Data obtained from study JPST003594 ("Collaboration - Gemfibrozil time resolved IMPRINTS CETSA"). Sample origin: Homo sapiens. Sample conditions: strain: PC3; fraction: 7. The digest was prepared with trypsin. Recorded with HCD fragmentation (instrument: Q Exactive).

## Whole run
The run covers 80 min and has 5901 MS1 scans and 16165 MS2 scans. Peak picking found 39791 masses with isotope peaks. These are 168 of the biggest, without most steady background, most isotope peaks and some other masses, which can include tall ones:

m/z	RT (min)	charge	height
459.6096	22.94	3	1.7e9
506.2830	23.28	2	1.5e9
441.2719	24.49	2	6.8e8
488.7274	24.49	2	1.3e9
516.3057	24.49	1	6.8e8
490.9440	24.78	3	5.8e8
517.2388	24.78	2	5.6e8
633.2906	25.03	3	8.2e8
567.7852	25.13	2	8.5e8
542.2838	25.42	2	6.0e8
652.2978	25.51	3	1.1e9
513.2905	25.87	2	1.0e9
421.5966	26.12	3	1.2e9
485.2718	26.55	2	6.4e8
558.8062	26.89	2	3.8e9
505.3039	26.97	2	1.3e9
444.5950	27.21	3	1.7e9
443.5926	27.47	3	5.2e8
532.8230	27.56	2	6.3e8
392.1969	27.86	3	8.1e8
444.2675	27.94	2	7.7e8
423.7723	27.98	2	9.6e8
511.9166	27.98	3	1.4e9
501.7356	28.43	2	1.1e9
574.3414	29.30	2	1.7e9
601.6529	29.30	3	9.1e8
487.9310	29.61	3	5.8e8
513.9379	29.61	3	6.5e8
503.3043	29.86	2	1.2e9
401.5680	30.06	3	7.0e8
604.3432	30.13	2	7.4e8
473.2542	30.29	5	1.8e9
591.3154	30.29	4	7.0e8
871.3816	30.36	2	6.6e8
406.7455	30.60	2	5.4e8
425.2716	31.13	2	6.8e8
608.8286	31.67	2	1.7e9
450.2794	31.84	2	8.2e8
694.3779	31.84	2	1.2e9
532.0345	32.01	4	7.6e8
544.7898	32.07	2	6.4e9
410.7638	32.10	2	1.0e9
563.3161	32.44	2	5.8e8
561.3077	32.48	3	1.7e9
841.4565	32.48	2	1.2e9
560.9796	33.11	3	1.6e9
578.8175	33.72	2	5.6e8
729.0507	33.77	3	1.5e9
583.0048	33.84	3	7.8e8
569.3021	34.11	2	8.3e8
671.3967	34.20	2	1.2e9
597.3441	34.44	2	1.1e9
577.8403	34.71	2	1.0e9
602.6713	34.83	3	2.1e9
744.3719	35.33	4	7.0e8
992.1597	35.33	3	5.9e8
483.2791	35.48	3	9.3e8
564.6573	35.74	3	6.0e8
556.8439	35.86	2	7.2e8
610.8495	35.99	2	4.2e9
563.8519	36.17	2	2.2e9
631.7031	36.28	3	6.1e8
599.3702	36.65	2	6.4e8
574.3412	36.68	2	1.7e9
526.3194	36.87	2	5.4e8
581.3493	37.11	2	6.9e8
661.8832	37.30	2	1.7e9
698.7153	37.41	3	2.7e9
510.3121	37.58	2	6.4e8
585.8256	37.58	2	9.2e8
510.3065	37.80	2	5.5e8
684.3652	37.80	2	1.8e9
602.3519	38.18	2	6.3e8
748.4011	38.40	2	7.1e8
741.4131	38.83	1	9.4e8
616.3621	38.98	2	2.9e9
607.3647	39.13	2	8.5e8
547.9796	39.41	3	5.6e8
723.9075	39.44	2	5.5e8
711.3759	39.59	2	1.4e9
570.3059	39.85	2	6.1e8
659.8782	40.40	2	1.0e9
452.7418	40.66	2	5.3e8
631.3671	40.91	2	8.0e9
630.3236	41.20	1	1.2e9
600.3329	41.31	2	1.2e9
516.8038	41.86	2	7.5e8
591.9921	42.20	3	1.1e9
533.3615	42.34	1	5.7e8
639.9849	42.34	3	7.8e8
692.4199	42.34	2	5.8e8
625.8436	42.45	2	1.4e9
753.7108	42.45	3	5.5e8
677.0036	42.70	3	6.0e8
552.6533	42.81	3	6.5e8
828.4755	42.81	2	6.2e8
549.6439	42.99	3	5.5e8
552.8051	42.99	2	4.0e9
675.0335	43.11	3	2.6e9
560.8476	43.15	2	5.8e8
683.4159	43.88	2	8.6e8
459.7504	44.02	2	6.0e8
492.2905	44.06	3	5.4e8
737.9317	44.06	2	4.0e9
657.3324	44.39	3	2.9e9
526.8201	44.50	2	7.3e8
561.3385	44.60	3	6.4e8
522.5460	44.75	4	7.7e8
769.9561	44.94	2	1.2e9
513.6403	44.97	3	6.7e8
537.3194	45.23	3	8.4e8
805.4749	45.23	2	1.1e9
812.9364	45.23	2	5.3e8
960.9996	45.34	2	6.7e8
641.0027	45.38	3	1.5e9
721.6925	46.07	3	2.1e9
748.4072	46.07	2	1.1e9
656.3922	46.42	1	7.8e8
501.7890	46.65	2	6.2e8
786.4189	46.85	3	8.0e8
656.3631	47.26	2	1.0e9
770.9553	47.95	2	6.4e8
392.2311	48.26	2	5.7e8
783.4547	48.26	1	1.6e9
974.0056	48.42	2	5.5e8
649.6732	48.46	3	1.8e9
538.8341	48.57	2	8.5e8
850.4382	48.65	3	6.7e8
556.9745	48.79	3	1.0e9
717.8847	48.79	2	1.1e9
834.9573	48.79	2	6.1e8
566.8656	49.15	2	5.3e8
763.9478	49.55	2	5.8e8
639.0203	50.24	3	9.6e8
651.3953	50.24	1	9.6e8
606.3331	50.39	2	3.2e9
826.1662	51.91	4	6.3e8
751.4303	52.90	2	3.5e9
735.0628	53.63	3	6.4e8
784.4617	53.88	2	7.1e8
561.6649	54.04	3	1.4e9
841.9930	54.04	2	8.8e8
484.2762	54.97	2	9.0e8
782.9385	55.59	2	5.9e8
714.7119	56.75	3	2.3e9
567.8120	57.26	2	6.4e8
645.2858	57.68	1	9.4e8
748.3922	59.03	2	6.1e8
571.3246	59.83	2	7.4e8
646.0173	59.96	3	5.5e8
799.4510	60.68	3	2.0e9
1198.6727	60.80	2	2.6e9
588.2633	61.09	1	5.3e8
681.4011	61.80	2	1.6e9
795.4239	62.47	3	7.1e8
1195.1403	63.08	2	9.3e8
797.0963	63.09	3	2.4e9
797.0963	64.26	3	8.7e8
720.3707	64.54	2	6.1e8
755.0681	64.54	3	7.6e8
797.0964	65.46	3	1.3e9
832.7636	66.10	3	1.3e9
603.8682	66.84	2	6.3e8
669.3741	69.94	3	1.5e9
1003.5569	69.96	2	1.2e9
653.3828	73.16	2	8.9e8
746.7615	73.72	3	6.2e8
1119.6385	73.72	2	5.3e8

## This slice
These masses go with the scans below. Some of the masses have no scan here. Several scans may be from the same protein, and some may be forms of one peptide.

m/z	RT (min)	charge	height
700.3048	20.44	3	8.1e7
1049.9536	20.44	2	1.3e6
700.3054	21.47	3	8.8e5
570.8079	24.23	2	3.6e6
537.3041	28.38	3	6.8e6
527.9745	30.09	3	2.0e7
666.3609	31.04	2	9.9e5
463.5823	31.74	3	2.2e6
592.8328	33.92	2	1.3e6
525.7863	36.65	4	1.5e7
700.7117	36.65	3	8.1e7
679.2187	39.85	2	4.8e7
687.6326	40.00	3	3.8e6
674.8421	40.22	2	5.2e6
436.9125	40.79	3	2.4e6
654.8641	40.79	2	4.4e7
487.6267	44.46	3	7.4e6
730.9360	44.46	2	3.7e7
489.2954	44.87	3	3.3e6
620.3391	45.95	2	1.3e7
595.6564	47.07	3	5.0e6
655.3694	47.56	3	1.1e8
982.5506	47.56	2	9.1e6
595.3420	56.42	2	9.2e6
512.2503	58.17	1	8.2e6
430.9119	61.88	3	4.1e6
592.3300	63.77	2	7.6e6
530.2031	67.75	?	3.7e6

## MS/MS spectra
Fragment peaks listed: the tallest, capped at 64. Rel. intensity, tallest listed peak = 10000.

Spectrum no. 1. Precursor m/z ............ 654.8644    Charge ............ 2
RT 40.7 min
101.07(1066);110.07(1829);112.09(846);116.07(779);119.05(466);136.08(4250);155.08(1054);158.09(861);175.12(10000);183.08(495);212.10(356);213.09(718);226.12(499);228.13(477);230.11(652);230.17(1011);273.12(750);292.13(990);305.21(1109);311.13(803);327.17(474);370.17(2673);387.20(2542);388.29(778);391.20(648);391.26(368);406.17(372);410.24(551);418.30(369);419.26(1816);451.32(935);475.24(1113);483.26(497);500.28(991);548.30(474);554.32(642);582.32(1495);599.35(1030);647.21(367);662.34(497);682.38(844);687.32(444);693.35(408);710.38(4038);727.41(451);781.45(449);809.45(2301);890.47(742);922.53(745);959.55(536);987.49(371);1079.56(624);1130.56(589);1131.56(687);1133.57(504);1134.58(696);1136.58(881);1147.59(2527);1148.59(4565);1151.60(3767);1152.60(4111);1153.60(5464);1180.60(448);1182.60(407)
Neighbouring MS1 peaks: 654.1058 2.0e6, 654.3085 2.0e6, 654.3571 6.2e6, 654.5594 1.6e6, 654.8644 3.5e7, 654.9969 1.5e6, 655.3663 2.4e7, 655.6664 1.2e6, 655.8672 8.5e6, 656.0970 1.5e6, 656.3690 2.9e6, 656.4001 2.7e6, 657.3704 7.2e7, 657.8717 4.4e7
Plausible peptides:
1. (+304.21)-NYQVLPDR	0.99
Source protein: tRNA (adenine(58)-N(1))-methyltransferase non-catalytic subunit TRM6 (TRMT6, Q9UJA5)
Ions assigned:
101.07  Q immonium
112.09  R-NH3 immonium
136.08  Y immonium
158.09  y1-NH3
175.12  y1
213.09  internal PD
228.13  internal QV
273.12  y2-NH3
292.13  internal YQ
305.21  cleaved tag
370.17  y3-NH3
387.20  y3
391.20  internal YQV
391.26  a1
419.26  b1
483.26  y4-NH3
500.28  y4
554.32  a2
582.32  b2
599.35  y5
682.38  a3
693.35  b3-NH3
710.38  b3
727.41  y6
781.45  a4
809.45  b4
890.47  y7
922.53  b5

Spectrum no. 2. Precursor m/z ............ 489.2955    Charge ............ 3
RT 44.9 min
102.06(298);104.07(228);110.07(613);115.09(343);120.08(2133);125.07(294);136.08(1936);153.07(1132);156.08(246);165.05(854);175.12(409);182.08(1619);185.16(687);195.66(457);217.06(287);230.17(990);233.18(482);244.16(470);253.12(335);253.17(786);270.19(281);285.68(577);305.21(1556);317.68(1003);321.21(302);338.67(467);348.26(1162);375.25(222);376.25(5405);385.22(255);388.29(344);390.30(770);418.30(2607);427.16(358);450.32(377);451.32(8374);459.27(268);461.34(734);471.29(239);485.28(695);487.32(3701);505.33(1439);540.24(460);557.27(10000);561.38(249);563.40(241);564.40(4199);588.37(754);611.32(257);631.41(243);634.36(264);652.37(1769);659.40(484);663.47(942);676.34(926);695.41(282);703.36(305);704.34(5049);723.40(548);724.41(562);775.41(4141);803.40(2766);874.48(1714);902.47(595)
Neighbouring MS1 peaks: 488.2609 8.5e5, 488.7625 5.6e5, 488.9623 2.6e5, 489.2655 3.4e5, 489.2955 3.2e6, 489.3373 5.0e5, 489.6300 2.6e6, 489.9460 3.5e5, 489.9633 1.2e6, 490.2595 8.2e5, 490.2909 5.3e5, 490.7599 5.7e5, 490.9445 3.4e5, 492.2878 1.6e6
Plausible peptides:
1. IRDGDFVVLK(+304.21)	0.99
Source protein: tRNA (adenine(58)-N(1))-methyltransferase non-catalytic subunit TRM6 (TRMT6, Q9UJA5)
Ions assigned:
120.08  F immonium
253.17  b2-NH3
270.19  b2
305.21  cleaved tag
385.22  b3
451.32  y1
540.24  b5-NH3
557.27  b5
564.40  y2
663.47  y3
676.34  a6
704.34  b6
775.41  a7
803.40  b7
874.48  a8
902.47  b8

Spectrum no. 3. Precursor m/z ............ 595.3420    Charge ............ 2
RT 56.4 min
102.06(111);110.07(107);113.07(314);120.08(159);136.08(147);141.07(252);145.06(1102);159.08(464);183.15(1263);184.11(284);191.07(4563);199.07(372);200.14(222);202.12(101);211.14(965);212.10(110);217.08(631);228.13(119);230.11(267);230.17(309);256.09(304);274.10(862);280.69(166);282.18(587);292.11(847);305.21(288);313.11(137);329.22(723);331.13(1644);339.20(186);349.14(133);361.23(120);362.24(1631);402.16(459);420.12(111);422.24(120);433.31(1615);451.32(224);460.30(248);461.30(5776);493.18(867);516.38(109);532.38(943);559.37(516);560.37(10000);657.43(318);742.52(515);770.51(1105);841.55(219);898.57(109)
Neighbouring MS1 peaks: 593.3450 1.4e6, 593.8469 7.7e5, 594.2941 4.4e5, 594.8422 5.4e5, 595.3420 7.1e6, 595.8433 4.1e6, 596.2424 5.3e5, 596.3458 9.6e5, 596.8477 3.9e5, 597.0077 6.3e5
Plausible peptides:
1. (+304.21)-GVVPLAGTDG	0.99
Source protein: Fructose-bisphosphate aldolase C (ALDOC, P09972)
Ions assigned:
141.07  internal GT-H2O
159.08  internal GT
183.15  internal PL-CO
191.07  y2
199.07  internal TD-H2O
211.14  internal PL
212.10  internal AGT-H2O
217.08  internal TD
230.11  internal AGT
274.10  y3-H2O
282.18  internal PLA
292.11  y3
305.21  cleaved tag
331.13  y4-H2O
339.20  internal PLAG
349.14  y4
362.24  b1
402.16  y5-H2O
433.31  a2
461.30  b2
532.38  a3
560.37  b3
657.43  b4
742.52  a5
770.51  b5
841.55  b6
898.57  b7

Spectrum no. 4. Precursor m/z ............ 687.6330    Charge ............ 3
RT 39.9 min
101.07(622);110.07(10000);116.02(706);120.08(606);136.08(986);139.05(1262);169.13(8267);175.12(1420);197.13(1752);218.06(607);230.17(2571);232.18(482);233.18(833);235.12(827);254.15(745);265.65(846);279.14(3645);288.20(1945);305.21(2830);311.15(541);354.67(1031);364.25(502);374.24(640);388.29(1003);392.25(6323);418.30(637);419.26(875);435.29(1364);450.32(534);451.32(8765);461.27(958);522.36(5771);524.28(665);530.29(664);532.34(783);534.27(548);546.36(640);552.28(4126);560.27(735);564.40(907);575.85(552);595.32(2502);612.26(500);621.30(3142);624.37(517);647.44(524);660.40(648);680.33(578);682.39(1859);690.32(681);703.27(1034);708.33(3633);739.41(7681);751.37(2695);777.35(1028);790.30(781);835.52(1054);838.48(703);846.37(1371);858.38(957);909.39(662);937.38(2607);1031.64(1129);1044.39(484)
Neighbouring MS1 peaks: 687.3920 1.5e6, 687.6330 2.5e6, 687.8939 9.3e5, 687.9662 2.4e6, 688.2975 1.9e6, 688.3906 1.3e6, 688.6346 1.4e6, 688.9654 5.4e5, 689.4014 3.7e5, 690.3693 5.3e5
Plausible peptides: unassigned

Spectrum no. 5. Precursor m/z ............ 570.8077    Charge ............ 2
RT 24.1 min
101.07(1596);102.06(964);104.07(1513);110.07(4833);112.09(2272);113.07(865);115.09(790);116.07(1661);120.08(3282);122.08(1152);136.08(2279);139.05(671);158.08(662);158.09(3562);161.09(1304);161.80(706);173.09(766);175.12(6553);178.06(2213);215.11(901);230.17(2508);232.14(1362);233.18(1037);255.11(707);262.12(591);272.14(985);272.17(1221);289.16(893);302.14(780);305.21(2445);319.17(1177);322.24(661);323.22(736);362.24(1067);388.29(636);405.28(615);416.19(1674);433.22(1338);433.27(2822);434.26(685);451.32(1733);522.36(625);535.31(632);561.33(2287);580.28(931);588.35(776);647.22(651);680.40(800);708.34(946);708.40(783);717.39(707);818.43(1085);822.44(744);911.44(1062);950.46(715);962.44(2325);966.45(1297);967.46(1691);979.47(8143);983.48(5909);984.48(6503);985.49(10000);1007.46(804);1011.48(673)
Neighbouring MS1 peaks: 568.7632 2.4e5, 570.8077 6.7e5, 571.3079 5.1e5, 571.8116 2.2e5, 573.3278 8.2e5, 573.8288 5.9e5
Plausible peptides:
1. (+304.21)-QQFNSGR	0.99
Source protein: SR-related and CTD-associated factor 4 (SCAF4, O95104)
Ions assigned:
101.07  Q immonium
112.09  R-NH3 immonium
120.08  F immonium
158.09  y1-NH3
175.12  y1
215.11  y2-NH3
232.14  y2
302.14  y3-NH3
305.21  cleaved tag
319.17  y3
405.28  a1
416.19  y4-NH3
433.22  y4
433.27  b1
561.33  b2
580.28  y5
680.40  a3
708.34  y6
708.40  b3
822.44  b4

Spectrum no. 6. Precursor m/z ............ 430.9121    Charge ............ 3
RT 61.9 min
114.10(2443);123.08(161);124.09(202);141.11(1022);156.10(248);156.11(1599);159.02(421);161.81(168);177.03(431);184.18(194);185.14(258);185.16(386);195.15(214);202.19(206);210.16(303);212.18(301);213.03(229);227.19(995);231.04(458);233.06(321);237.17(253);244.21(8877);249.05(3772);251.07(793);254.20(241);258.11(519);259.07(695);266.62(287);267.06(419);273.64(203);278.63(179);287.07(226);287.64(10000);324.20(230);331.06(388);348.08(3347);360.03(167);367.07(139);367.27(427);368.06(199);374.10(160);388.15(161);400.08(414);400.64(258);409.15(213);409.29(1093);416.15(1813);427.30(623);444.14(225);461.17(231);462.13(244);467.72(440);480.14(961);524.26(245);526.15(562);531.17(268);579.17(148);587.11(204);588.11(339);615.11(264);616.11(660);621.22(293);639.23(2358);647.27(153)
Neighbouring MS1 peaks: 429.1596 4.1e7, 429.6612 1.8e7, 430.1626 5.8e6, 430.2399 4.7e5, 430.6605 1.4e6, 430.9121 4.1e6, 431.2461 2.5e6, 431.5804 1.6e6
Plausible peptides: no confident match

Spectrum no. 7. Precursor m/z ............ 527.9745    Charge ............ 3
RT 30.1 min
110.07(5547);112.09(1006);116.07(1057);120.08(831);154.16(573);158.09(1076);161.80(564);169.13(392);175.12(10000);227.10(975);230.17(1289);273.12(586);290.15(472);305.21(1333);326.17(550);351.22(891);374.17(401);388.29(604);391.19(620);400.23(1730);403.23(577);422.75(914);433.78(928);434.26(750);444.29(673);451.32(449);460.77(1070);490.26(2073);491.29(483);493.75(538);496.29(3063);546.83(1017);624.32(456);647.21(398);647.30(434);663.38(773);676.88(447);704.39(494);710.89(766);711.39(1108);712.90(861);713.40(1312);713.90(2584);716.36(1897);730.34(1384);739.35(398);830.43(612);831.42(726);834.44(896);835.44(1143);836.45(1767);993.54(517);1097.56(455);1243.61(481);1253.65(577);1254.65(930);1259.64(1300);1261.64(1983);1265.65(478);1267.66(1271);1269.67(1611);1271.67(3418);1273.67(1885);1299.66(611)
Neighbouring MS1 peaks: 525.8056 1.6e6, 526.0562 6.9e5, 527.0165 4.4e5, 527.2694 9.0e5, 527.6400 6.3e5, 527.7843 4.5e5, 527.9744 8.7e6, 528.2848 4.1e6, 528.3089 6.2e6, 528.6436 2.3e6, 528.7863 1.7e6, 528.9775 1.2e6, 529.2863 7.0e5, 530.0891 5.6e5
Plausible peptides:
1. (+304.21)-EK(+304.21)PEVTDR	0.99
Source protein: SR-related and CTD-associated factor 4 (SCAF4, O95104)
Ions assigned:
112.09  R-NH3 immonium
158.09  y1-NH3
175.12  y1
273.12  y2-NH3
290.15  y2
305.21  cleaved tag
326.17  internal PEV
374.17  y3-NH3
391.19  y3
433.78  b2++
434.26  b1
490.26  y4
546.83  b4++
716.36  y6

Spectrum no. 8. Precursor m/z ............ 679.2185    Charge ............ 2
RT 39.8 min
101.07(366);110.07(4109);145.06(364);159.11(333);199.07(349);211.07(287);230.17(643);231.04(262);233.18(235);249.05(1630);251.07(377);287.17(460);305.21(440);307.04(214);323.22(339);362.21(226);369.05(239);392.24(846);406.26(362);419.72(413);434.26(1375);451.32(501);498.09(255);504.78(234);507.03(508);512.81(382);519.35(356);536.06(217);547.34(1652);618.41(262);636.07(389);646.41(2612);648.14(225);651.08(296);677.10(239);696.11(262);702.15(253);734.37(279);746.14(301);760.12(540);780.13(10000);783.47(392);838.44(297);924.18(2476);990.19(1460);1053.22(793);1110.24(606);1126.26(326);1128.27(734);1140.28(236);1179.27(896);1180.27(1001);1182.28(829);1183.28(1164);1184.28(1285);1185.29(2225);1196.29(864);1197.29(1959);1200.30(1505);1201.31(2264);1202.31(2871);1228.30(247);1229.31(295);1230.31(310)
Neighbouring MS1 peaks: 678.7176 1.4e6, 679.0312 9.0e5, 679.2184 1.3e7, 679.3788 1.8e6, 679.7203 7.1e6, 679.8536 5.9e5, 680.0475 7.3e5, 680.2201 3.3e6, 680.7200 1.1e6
Plausible peptides: unknown

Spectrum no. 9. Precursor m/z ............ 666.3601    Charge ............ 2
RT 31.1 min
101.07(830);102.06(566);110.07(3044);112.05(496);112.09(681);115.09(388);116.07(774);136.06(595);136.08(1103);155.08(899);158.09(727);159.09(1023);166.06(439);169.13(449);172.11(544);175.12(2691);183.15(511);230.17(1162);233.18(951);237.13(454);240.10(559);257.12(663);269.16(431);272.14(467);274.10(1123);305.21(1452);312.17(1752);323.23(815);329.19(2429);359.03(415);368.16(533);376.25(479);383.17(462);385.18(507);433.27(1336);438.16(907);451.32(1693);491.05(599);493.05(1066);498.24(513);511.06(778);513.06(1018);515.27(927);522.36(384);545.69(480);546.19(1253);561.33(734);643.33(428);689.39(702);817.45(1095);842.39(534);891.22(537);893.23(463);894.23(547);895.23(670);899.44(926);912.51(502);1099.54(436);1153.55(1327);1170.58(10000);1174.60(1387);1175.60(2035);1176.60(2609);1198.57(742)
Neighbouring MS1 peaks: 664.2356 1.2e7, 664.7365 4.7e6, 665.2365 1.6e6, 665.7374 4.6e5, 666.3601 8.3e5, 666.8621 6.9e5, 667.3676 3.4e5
Plausible peptides:
1. (+304.21)-QQQQWPGR	0.99
Source protein: Kinesin light chain 1 (KLC1, Q07866)
Ions assigned:
101.07  Q immonium
112.09  R-NH3 immonium
158.09  y1-NH3
159.09  W immonium
175.12  y1
305.21  cleaved tag
312.17  y3-NH3
329.19  y3
385.18  internal QQQ
433.27  b1
498.24  y4-NH3
515.27  y4
561.33  b2
643.33  y5
689.39  b3
817.45  b4
899.44  y7

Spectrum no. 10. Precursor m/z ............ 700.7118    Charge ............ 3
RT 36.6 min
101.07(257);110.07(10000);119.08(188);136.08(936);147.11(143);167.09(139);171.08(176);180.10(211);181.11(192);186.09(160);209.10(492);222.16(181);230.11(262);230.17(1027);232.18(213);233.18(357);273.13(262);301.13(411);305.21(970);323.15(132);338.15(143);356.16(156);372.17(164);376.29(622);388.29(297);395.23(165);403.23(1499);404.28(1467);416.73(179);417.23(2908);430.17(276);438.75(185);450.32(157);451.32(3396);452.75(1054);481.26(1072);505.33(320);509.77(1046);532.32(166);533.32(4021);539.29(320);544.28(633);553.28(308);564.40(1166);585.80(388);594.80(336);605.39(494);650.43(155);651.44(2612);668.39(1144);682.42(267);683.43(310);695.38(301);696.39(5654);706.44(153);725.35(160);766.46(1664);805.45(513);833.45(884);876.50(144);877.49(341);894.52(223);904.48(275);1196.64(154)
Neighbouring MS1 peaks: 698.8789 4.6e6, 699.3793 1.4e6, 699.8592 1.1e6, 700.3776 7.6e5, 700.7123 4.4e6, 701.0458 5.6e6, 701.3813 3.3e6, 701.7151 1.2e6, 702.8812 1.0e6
Plausible peptides:
1. (+304.21)-VEYHAGGSTQN(+0.98)SIK(+304.21)	0.99
Source protein: Adenosine kinase (ADK, P55263)
Ions assigned:
101.07  Q immonium
110.07  H immonium
136.08  Y immonium
181.11  internal HA-CO
186.09  internal AGG
209.10  internal HA
230.11  internal TQ
273.13  internal YH-CO
301.13  internal YH
305.21  cleaved tag
323.15  internal HAGG
372.17  internal YHA
376.29  a1
404.28  b1
417.23  b4++
430.17  internal EYH
438.75  y5-H2O++
451.32  y1
452.75  b5++
481.26  b6++
505.33  a2
509.77  b7++
533.32  b2
544.28  b8-H2O++
553.28  b8++
564.40  y2
594.80  b9-H2O++
651.44  y3
668.39  a3
696.39  b3
725.35  b11++
766.46  y4
805.45  a4
833.45  b4
877.49  y5-NH3
894.52  y5
904.48  b5
1196.64  y9

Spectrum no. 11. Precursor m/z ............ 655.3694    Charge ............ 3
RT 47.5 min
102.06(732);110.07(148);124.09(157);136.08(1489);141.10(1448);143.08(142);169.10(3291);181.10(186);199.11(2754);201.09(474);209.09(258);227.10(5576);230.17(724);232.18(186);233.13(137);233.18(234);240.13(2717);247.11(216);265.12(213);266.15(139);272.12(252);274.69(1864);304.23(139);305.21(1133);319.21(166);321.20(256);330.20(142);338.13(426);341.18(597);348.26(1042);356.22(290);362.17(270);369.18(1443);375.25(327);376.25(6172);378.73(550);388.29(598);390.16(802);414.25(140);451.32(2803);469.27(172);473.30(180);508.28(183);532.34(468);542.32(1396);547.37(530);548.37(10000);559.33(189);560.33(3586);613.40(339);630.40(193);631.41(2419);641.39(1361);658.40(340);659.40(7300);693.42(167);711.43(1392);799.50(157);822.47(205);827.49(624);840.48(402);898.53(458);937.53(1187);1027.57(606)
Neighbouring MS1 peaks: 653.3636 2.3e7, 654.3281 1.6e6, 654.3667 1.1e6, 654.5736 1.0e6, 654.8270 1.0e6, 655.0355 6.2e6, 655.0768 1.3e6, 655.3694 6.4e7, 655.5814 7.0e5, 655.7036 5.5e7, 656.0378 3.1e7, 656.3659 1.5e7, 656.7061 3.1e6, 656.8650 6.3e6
Plausible peptides:
1. (+304.21)-APSVPAAEPEYPK(+304.21)	0.99
Source protein: Adenylate kinase 2, mitochondrial (AK2, P54819)
Ions assigned:
102.06  E immonium
136.08  Y immonium
141.10  internal PA-CO
143.08  internal AA
169.10  internal PA
199.11  internal EP-CO
201.09  internal AE
209.09  internal EP-H2O
227.10  internal EP
240.13  internal PAA
272.12  internal AAE
274.69  y2++
305.21  cleaved tag
348.26  a1
356.22  y3++
369.18  internal PAAE
376.25  b1
390.16  internal PEY
451.32  y1
469.27  y5++
473.30  b2
532.34  a3
542.32  b3-H2O
548.37  y2
560.33  b3
631.41  a4
641.39  b4-H2O
659.40  b4
693.42  y3-H2O
711.43  y3
799.50  a6
822.47  y4-H2O
827.49  b6
840.48  y4
898.53  b7
937.53  y5
1027.57  b8

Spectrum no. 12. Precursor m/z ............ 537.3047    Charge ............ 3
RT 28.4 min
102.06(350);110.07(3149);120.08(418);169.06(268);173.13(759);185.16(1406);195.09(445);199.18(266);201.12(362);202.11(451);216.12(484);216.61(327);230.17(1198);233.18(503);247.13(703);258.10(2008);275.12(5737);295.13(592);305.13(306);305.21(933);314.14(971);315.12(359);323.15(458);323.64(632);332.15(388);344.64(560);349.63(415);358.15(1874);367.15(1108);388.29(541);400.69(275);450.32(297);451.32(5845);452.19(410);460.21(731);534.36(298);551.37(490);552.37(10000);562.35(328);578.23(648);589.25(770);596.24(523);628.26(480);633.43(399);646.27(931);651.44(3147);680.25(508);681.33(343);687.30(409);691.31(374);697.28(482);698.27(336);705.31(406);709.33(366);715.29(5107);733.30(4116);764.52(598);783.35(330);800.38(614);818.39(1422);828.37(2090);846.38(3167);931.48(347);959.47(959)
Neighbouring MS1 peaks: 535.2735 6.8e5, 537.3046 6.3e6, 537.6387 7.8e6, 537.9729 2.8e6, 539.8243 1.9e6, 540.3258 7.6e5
Plausible peptides:
1. HHGQEGSILVTK(+304.21)	0.99
Source protein: Mannose-1-phosphate guanylyltransferase catalytic subunit beta (GMPPB, Q9Y5P6)
Ions assigned:
102.06  E immonium
110.07  H immonium
173.13  internal SI-CO
195.09  internal HG
201.12  internal SI
247.13  a2
275.12  b2
295.13  b5++
305.21  cleaved tag
314.14  b3-H2O
315.12  b6-NH3++
323.15  internal HGQ
323.64  b6++
332.15  b3
358.15  b7-H2O++
367.15  b7++
451.32  y1
452.19  internal HGQE
460.21  b4
534.36  y2-H2O
552.37  y2
589.25  b5
628.26  b6-H2O
633.43  y3-H2O
646.27  b6
651.44  y3
705.31  a7
715.29  b7-H2O
733.30  b7
764.52  y4
818.39  a8
828.37  b8-H2O
846.38  b8
931.48  a9
959.47  b9

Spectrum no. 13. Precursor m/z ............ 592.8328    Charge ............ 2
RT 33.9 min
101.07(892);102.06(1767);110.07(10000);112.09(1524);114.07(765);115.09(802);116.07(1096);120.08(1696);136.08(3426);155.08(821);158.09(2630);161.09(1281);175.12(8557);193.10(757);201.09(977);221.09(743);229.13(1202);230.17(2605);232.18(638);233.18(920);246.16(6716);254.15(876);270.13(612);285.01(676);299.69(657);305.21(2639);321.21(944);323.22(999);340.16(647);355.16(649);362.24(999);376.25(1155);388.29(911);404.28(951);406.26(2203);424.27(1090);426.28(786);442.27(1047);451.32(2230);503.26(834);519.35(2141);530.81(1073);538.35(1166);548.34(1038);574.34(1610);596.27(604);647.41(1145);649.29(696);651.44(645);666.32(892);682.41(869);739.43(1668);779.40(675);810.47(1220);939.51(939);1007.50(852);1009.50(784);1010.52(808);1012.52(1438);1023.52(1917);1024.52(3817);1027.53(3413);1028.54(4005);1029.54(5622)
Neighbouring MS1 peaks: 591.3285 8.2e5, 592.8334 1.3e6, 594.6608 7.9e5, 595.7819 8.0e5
Plausible peptides:
1. (+304.21)-TIYGAEAR	0.99
Source protein: Succinate dehydrogenase [ubiquinone] flavoprotein subunit, mitochondrial (SDHA, P31040)
Ions assigned:
102.06  E immonium
112.09  R-NH3 immonium
136.08  Y immonium
158.09  y1-NH3
175.12  y1
229.13  y2-NH3
246.16  y2
305.21  cleaved tag
406.26  b1
503.26  y5
519.35  b2
649.29  y6-NH3
666.32  y6
682.41  b3
739.43  b4
779.40  y7
810.47  b5
939.51  b6

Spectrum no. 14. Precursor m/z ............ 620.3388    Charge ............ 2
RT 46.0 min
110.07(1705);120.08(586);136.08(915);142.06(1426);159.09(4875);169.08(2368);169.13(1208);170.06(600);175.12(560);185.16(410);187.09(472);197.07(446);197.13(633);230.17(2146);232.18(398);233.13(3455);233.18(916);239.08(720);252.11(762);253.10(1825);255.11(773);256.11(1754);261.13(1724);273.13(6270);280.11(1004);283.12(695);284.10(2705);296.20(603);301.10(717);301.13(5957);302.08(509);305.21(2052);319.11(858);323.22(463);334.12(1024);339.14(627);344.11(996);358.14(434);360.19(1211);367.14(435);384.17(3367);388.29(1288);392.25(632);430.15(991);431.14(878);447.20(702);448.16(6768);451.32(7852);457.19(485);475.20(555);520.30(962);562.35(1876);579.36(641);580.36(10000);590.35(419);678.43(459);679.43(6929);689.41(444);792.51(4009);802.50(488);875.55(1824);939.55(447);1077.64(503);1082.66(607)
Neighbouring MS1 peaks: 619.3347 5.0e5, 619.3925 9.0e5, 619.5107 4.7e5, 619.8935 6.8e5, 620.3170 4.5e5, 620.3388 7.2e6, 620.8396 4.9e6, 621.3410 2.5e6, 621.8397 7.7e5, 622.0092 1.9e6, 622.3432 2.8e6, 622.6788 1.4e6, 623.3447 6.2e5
Plausible peptides:
1. NWM(+15.99)LVEK(+304.21)	0.99
Source protein: Adenosine kinase (ADK, P55263)
Ions assigned:
159.09  W immonium
233.13  internal M(+15.99)L-CO
261.13  internal M(+15.99)L
273.13  a2
283.12  b2-H2O
284.10  b2-NH3
301.13  b2
305.21  cleaved tag
334.12  internal WM(+15.99)
360.19  internal M(+15.99)LV
384.17  b3-CH4SO
430.15  b3-H2O
431.14  b3-NH3
447.20  internal WM(+15.99)L
448.16  b3
451.32  y1
562.35  y2-H2O
580.36  y2
679.43  y3
792.51  y4
875.55  y5-CH4SO
939.55  y5

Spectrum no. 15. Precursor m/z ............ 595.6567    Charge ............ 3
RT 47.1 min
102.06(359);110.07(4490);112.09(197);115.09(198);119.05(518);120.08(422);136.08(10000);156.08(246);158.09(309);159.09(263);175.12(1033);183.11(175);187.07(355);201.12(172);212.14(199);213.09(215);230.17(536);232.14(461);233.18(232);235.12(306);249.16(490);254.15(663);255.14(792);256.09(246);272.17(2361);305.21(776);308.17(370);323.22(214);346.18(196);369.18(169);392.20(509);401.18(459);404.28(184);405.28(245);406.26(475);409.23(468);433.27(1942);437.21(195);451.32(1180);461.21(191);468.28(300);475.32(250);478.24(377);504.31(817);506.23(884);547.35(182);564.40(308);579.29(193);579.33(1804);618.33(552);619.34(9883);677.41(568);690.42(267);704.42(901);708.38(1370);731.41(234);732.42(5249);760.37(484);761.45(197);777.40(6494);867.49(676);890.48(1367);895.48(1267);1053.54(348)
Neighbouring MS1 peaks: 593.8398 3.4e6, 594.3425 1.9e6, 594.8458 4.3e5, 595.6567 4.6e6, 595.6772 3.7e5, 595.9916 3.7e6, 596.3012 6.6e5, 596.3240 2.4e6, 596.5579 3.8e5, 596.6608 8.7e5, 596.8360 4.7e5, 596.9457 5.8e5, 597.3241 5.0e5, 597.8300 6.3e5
Plausible peptides:
1. (+304.21)-QADLYIS(-18.01)EGLHPR	0.90
Source protein: T-complex protein 1 subunit zeta (CCT6A, P40227) (or a close relative)
Ions assigned:
102.06  E immonium
110.07  H immonium
112.09  R-NH3 immonium
136.08  Y immonium
158.09  y1-NH3
175.12  y1
183.11  internal IS(-18.01)
187.07  internal AD
235.12  internal HP
255.14  y2-NH3
256.09  internal S(-18.01)EG
272.17  y2
305.21  cleaved tag
308.17  internal GLH
346.18  y6-NH3++
369.18  internal IS(-18.01)EG
392.20  y3-NH3
405.28  a1
409.23  y3
433.27  b1
437.21  internal EGLH
504.31  b2
579.33  y5
619.34  b3
704.42  a4
708.38  y6
732.42  b4
760.37  y7-NH3
777.40  y7
867.49  a5
890.48  y8
895.48  b5
1053.54  y9

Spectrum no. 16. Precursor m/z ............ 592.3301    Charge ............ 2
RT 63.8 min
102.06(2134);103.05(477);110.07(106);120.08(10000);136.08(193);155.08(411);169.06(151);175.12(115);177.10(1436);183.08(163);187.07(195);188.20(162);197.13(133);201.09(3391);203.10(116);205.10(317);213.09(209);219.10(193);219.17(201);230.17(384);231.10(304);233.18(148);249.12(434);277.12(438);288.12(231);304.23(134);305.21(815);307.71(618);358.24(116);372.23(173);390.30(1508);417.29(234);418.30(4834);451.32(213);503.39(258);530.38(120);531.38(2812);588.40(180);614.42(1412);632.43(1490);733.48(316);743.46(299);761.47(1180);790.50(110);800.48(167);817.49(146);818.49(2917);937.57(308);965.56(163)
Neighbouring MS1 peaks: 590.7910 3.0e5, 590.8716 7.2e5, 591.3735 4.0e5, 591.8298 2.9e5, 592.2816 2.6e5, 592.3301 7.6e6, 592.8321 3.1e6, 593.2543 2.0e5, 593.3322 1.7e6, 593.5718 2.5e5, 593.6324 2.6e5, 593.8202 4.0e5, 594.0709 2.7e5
Plausible peptides:
1. (+304.21)-IITEGFEA	0.98
Source protein: T-complex protein 1 subunit zeta (CCT6A, P40227)
Ions assigned:
102.06  E immonium
120.08  F immonium
169.06  internal EG-H2O
177.10  internal GF-CO
187.07  internal EG
201.09  y2-H2O
203.10  internal TE-CO
205.10  internal GF
213.09  internal TE-H2O
219.10  y2
231.10  internal TE
249.12  internal FE-CO
277.12  internal FE
288.12  internal TEG
305.21  cleaved tag
390.30  a1
418.30  b1
503.39  a2
531.38  b2
614.42  b3-H2O
632.43  b3
733.48  a4
743.46  b4-H2O
761.47  b4
790.50  a5
800.48  b5-H2O
818.49  b5
937.57  a6
965.56  b6

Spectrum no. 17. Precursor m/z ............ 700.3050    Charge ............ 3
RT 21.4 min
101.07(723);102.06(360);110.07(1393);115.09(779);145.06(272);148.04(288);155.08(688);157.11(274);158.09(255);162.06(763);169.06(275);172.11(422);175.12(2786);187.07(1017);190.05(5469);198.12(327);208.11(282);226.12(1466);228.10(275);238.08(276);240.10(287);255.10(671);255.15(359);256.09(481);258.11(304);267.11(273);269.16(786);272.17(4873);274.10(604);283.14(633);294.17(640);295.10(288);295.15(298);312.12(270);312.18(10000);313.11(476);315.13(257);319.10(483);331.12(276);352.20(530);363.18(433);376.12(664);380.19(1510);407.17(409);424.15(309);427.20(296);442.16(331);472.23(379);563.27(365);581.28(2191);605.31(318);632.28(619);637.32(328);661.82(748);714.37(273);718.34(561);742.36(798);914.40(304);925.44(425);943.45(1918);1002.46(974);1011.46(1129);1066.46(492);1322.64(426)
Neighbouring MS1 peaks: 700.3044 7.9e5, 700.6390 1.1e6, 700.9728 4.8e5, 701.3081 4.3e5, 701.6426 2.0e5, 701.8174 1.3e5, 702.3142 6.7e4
Plausible peptides:
1. (+42.01)-M(+15.99)EGSGEQPGPQPQHPGDHR	0.99
Source protein: tRNA (adenine(58)-N(1))-methyltransferase non-catalytic subunit TRM6 (TRMT6, Q9UJA5)
Ions assigned:
101.07  Q immonium
102.06  E immonium
110.07  H immonium
145.06  internal GS
155.08  internal PG
157.11  y1-H2O
158.09  y1-NH3
162.06  a1
169.06  internal EG-H2O
175.12  y1
187.07  internal EG
190.05  b1
198.12  internal QP-CO
226.12  internal QP
240.10  internal EQ-H2O
255.10  b2-CH4SO
256.09  internal EGS-H2O
258.11  internal EQ
274.10  internal EGS
283.14  internal QPG
294.17  y2-H2O
295.15  y2-NH3
312.12  b3-CH4SO
312.18  y2
315.13  internal GEQ
319.10  b2
331.12  internal EGSG
363.18  internal PQH
376.12  b3
380.19  internal QPGP
407.17  internal HPGD
427.20  y3
472.23  y8++
563.27  y5-H2O
581.28  y5
605.31  internal PGPQPQ
632.28  internal PQHPGD
661.82  y12++
718.34  y6
925.44  y8-H2O
943.45  y8
1322.64  y12

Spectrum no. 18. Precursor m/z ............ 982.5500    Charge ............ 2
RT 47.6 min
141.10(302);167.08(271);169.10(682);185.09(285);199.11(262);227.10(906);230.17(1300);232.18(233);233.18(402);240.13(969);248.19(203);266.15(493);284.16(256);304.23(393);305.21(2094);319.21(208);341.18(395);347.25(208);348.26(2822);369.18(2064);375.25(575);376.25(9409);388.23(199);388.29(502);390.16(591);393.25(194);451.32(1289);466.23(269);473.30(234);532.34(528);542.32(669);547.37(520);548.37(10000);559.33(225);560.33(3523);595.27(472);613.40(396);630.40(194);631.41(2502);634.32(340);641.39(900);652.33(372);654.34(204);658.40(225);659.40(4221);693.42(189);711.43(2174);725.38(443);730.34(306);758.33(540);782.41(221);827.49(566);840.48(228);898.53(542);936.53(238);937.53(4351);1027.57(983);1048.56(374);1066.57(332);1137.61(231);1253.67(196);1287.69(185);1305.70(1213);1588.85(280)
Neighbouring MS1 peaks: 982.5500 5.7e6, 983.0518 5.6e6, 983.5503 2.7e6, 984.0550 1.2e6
Same neutral mass as scan 11, in a different charge state and at about the same time. Recurring here: that scan's b6, b7, b8, y1, y2, y3, y4 and y5.
Plausible peptides:
1. (+304.21)-APSVPAAEPEYPK(+304.21)	0.99
Source protein: Adenylate kinase 2, mitochondrial (AK2, P54819)
Ions assigned:
141.10  internal PA-CO
167.08  internal PS-H2O
169.10  internal PA
185.09  internal PS
199.11  internal EP-CO
227.10  internal EP
240.13  internal PAA
266.15  internal PSV-H2O
284.16  internal PSV
305.21  cleaved tag
348.26  a1
369.18  internal PAAE
376.25  b1
390.16  internal PEY
451.32  y1
466.23  internal PAAEP
473.30  b2
532.34  a3
542.32  b3-H2O
548.37  y2
560.33  b3
595.27  internal PAAEPE
631.41  a4
641.39  b4-H2O
659.40  b4
693.42  y3-H2O
711.43  y3
827.49  b6
840.48  y4
898.53  b7
937.53  y5
1027.57  b8
1048.56  y6-H2O
1066.57  y6
1137.61  y7
1253.67  b10
1287.69  y9-H2O
1305.70  y9
1588.85  y12

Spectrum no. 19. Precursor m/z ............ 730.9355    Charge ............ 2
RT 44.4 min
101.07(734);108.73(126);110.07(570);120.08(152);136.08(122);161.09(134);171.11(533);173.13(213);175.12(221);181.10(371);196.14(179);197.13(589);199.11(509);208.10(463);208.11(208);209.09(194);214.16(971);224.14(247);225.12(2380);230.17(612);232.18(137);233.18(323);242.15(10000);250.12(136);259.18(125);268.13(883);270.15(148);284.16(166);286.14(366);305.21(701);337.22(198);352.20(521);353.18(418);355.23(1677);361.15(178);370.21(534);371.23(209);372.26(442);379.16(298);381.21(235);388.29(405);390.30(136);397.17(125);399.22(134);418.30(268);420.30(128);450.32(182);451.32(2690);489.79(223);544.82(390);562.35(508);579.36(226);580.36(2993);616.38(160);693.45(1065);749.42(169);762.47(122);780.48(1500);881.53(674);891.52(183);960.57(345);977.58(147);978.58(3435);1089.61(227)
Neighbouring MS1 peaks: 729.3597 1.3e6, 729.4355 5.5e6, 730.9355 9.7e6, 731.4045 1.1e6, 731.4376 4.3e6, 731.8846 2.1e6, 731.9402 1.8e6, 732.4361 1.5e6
Plausible peptides:
1. IQLQPTSIEK(+304.21)	0.99
Source protein: Mannose-1-phosphate guanylyltransferase catalytic subunit beta (GMPPB, Q9Y5P6)
Ions assigned:
101.07  Q immonium
171.11  internal PT-CO
181.10  internal PT-H2O
199.11  internal PT
214.16  a2
224.14  b2-H2O
225.12  b2-NH3
242.15  b2
268.13  internal PTS-H2O
286.14  internal PTS
305.21  cleaved tag
337.22  b3-H2O
355.23  b3
370.21  internal QLQ
399.22  internal PTSI
451.32  y1
489.79  y6++
544.82  y7-H2O++
562.35  y2-H2O
580.36  y2
693.45  y3
762.47  y4-H2O
780.48  y4
960.57  y6-H2O
978.58  y6
1089.61  y7-NH3

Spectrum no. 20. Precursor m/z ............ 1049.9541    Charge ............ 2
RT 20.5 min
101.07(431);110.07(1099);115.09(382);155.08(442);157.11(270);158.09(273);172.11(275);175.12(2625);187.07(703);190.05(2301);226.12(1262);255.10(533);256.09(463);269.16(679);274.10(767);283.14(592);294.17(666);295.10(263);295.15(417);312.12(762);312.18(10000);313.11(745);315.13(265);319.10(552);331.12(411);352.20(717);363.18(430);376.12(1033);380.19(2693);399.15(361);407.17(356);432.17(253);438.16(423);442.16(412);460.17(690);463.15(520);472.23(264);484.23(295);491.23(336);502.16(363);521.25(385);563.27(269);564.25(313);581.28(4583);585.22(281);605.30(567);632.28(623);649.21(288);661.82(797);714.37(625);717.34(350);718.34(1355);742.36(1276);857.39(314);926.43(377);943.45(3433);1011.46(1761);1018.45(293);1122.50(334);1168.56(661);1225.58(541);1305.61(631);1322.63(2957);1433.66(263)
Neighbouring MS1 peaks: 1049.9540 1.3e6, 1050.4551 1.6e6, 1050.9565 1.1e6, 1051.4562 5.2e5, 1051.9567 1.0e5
The same neutral mass as scan 17, in a different charge state. Shared peaks include scan 17's b3, y1, y2, y5, y6, y8, y12 and y12++.
Plausible peptides:
1. (+42.01)-M(+15.99)EGSGEQPGPQPQHPGDHR	0.99
Source protein: tRNA (adenine(58)-N(1))-methyltransferase non-catalytic subunit TRM6 (TRMT6, Q9UJA5)
Ions assigned:
101.07  Q immonium
110.07  H immonium
155.08  internal PG
157.11  y1-H2O
158.09  y1-NH3
175.12  y1
187.07  internal EG
190.05  b1
226.12  internal QP
255.10  b2-CH4SO
256.09  internal EGS-H2O
274.10  internal EGS
283.14  internal QPG
294.17  y2-H2O
295.15  y2-NH3
312.12  b3-CH4SO
312.18  y2
315.13  internal GEQ
319.10  b2
331.12  internal EGSG
363.18  internal PQH
376.12  b3
380.19  internal QPGP
399.15  b4-CH4SO
407.17  internal HPGD
463.15  b4
484.23  y4
502.16  b5-H2O
563.27  y5-H2O
564.25  y5-NH3
581.28  y5
585.22  b6-CH4SO
605.30  internal PGPQPQ
632.28  internal PQHPGD
649.21  b6
661.82  y12++
717.34  y13-NH3++
718.34  y6
926.43  y8-NH3
943.45  y8
1168.56  y10
1225.58  y11
1305.61  y12-NH3
1322.63  y12
1433.66  y13-NH3

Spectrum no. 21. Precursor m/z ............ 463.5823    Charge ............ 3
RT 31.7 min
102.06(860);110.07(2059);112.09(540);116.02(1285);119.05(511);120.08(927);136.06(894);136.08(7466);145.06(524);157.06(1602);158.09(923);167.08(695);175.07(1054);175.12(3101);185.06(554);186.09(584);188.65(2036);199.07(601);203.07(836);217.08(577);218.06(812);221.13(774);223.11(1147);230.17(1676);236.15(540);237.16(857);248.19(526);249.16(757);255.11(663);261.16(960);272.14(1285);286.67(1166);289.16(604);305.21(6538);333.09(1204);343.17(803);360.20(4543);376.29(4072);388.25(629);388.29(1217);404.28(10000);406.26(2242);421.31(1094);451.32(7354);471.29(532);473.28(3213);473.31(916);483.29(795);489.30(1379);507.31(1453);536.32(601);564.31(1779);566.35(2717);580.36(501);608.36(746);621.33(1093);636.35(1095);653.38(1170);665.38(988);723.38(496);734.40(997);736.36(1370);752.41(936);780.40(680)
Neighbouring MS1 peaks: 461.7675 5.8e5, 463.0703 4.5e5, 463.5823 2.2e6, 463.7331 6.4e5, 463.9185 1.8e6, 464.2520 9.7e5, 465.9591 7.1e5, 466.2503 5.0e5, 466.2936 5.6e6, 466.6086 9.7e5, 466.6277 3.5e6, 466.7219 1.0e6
Plausible peptides:
1. (+304.21)-VC(+57.02)GDSDK(+304.21)	0.98
Source protein: T-complex protein 1 subunit zeta (CCT6A, P40227)
Ions assigned:
305.21  cleaved tag
333.09  internal C(+57.02)GD
376.29  a1
404.28  b1
451.32  y1
536.32  a2
564.31  b2
566.35  y2
621.33  b3
636.35  y3-NH3
653.38  y3
736.36  b4
Apparently also in the isolation window: (+304.21)-TTTGSYIANR/3 at m/z 463.25, with y1 175.12, y2 289.16, y3 360.20, y4 473.28, b2 507.31, b3 608.36, b4 665.38, y6 723.38, b5 752.41, y7 780.40

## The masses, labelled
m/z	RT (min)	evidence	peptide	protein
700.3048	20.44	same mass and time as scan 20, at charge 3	(+42.01)-M(+15.99)EGSGEQPGPQPQHPGDHR	TRMT6
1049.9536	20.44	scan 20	(+42.01)-M(+15.99)EGSGEQPGPQPQHPGDHR	TRMT6
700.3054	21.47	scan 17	(+42.01)-M(+15.99)EGSGEQPGPQPQHPGDHR	TRMT6
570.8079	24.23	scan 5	(+304.21)-QQFNSGR	SCAF4
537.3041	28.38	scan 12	HHGQEGSILVTK(+304.21)	GMPPB
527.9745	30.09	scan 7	(+304.21)-EK(+304.21)PEVTDR	SCAF4
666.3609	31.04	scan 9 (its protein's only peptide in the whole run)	(+304.21)-QQQQWPGR	KLC1 (rests on one peptide)
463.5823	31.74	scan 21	(+304.21)-VC(+57.02)GDSDK(+304.21)	CCT6A
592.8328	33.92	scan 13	(+304.21)-TIYGAEAR	SDHA
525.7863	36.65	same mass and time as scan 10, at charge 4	(+304.21)-VEYHAGGSTQN(+0.98)SIK(+304.21)	ADK
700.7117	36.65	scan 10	(+304.21)-VEYHAGGSTQN(+0.98)SIK(+304.21)	ADK
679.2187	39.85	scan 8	not assigned	-
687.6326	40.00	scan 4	not assigned	-
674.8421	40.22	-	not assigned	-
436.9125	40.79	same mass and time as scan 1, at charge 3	(+304.21)-NYQVLPDR	TRMT6
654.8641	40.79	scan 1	(+304.21)-NYQVLPDR	TRMT6
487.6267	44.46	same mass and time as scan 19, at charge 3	IQLQPTSIEK(+304.21)	GMPPB
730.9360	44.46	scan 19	IQLQPTSIEK(+304.21)	GMPPB
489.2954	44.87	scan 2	IRDGDFVVLK(+304.21)	TRMT6
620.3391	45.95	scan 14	NWM(+15.99)LVEK(+304.21)	ADK
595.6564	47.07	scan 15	(+304.21)-QADLYIS(-18.01)EGLHPR	CCT6A (or a close relative)
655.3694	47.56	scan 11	(+304.21)-APSVPAAEPEYPK(+304.21)	AK2
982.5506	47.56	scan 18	(+304.21)-APSVPAAEPEYPK(+304.21)	AK2
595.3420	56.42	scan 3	(+304.21)-GVVPLAGTDG	ALDOC
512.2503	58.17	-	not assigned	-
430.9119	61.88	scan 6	not assigned	-
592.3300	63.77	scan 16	(+304.21)-IITEGFEA	CCT6A
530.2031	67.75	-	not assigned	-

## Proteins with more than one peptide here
- Scans 1, 2, 17 and 20: 3 peptides of tRNA (adenine(58)-N(1))-methyltransferase non-catalytic subunit TRM6 (TRMT6, Q9UJA5). These scans cover residues 1-29 and 432-439 of its 497 residues.
- Scans 5 and 7: 2 peptides of SR-related and CTD-associated factor 4 (SCAF4, O95104). These scans cover residues 989-995 and 1079-1086 of its 1147 residues.
- Scans 10 and 14: 2 peptides of Adenosine kinase (ADK, P55263). These scans cover residues 75-88 and 172-178 of its 362 residues.
- Scans 12 and 19: 2 peptides of Mannose-1-phosphate guanylyltransferase catalytic subunit beta (GMPPB, Q9Y5P6). These scans cover residues 126-137 and 186-195 of its 360 residues.
- Scans 15, 16 and 21: 3 peptides of T-complex protein 1 subunit zeta (CCT6A, P40227). These scans cover residues 105-125 and 281-287 of its 531 residues. 1 of the peptides could also come from a close relative.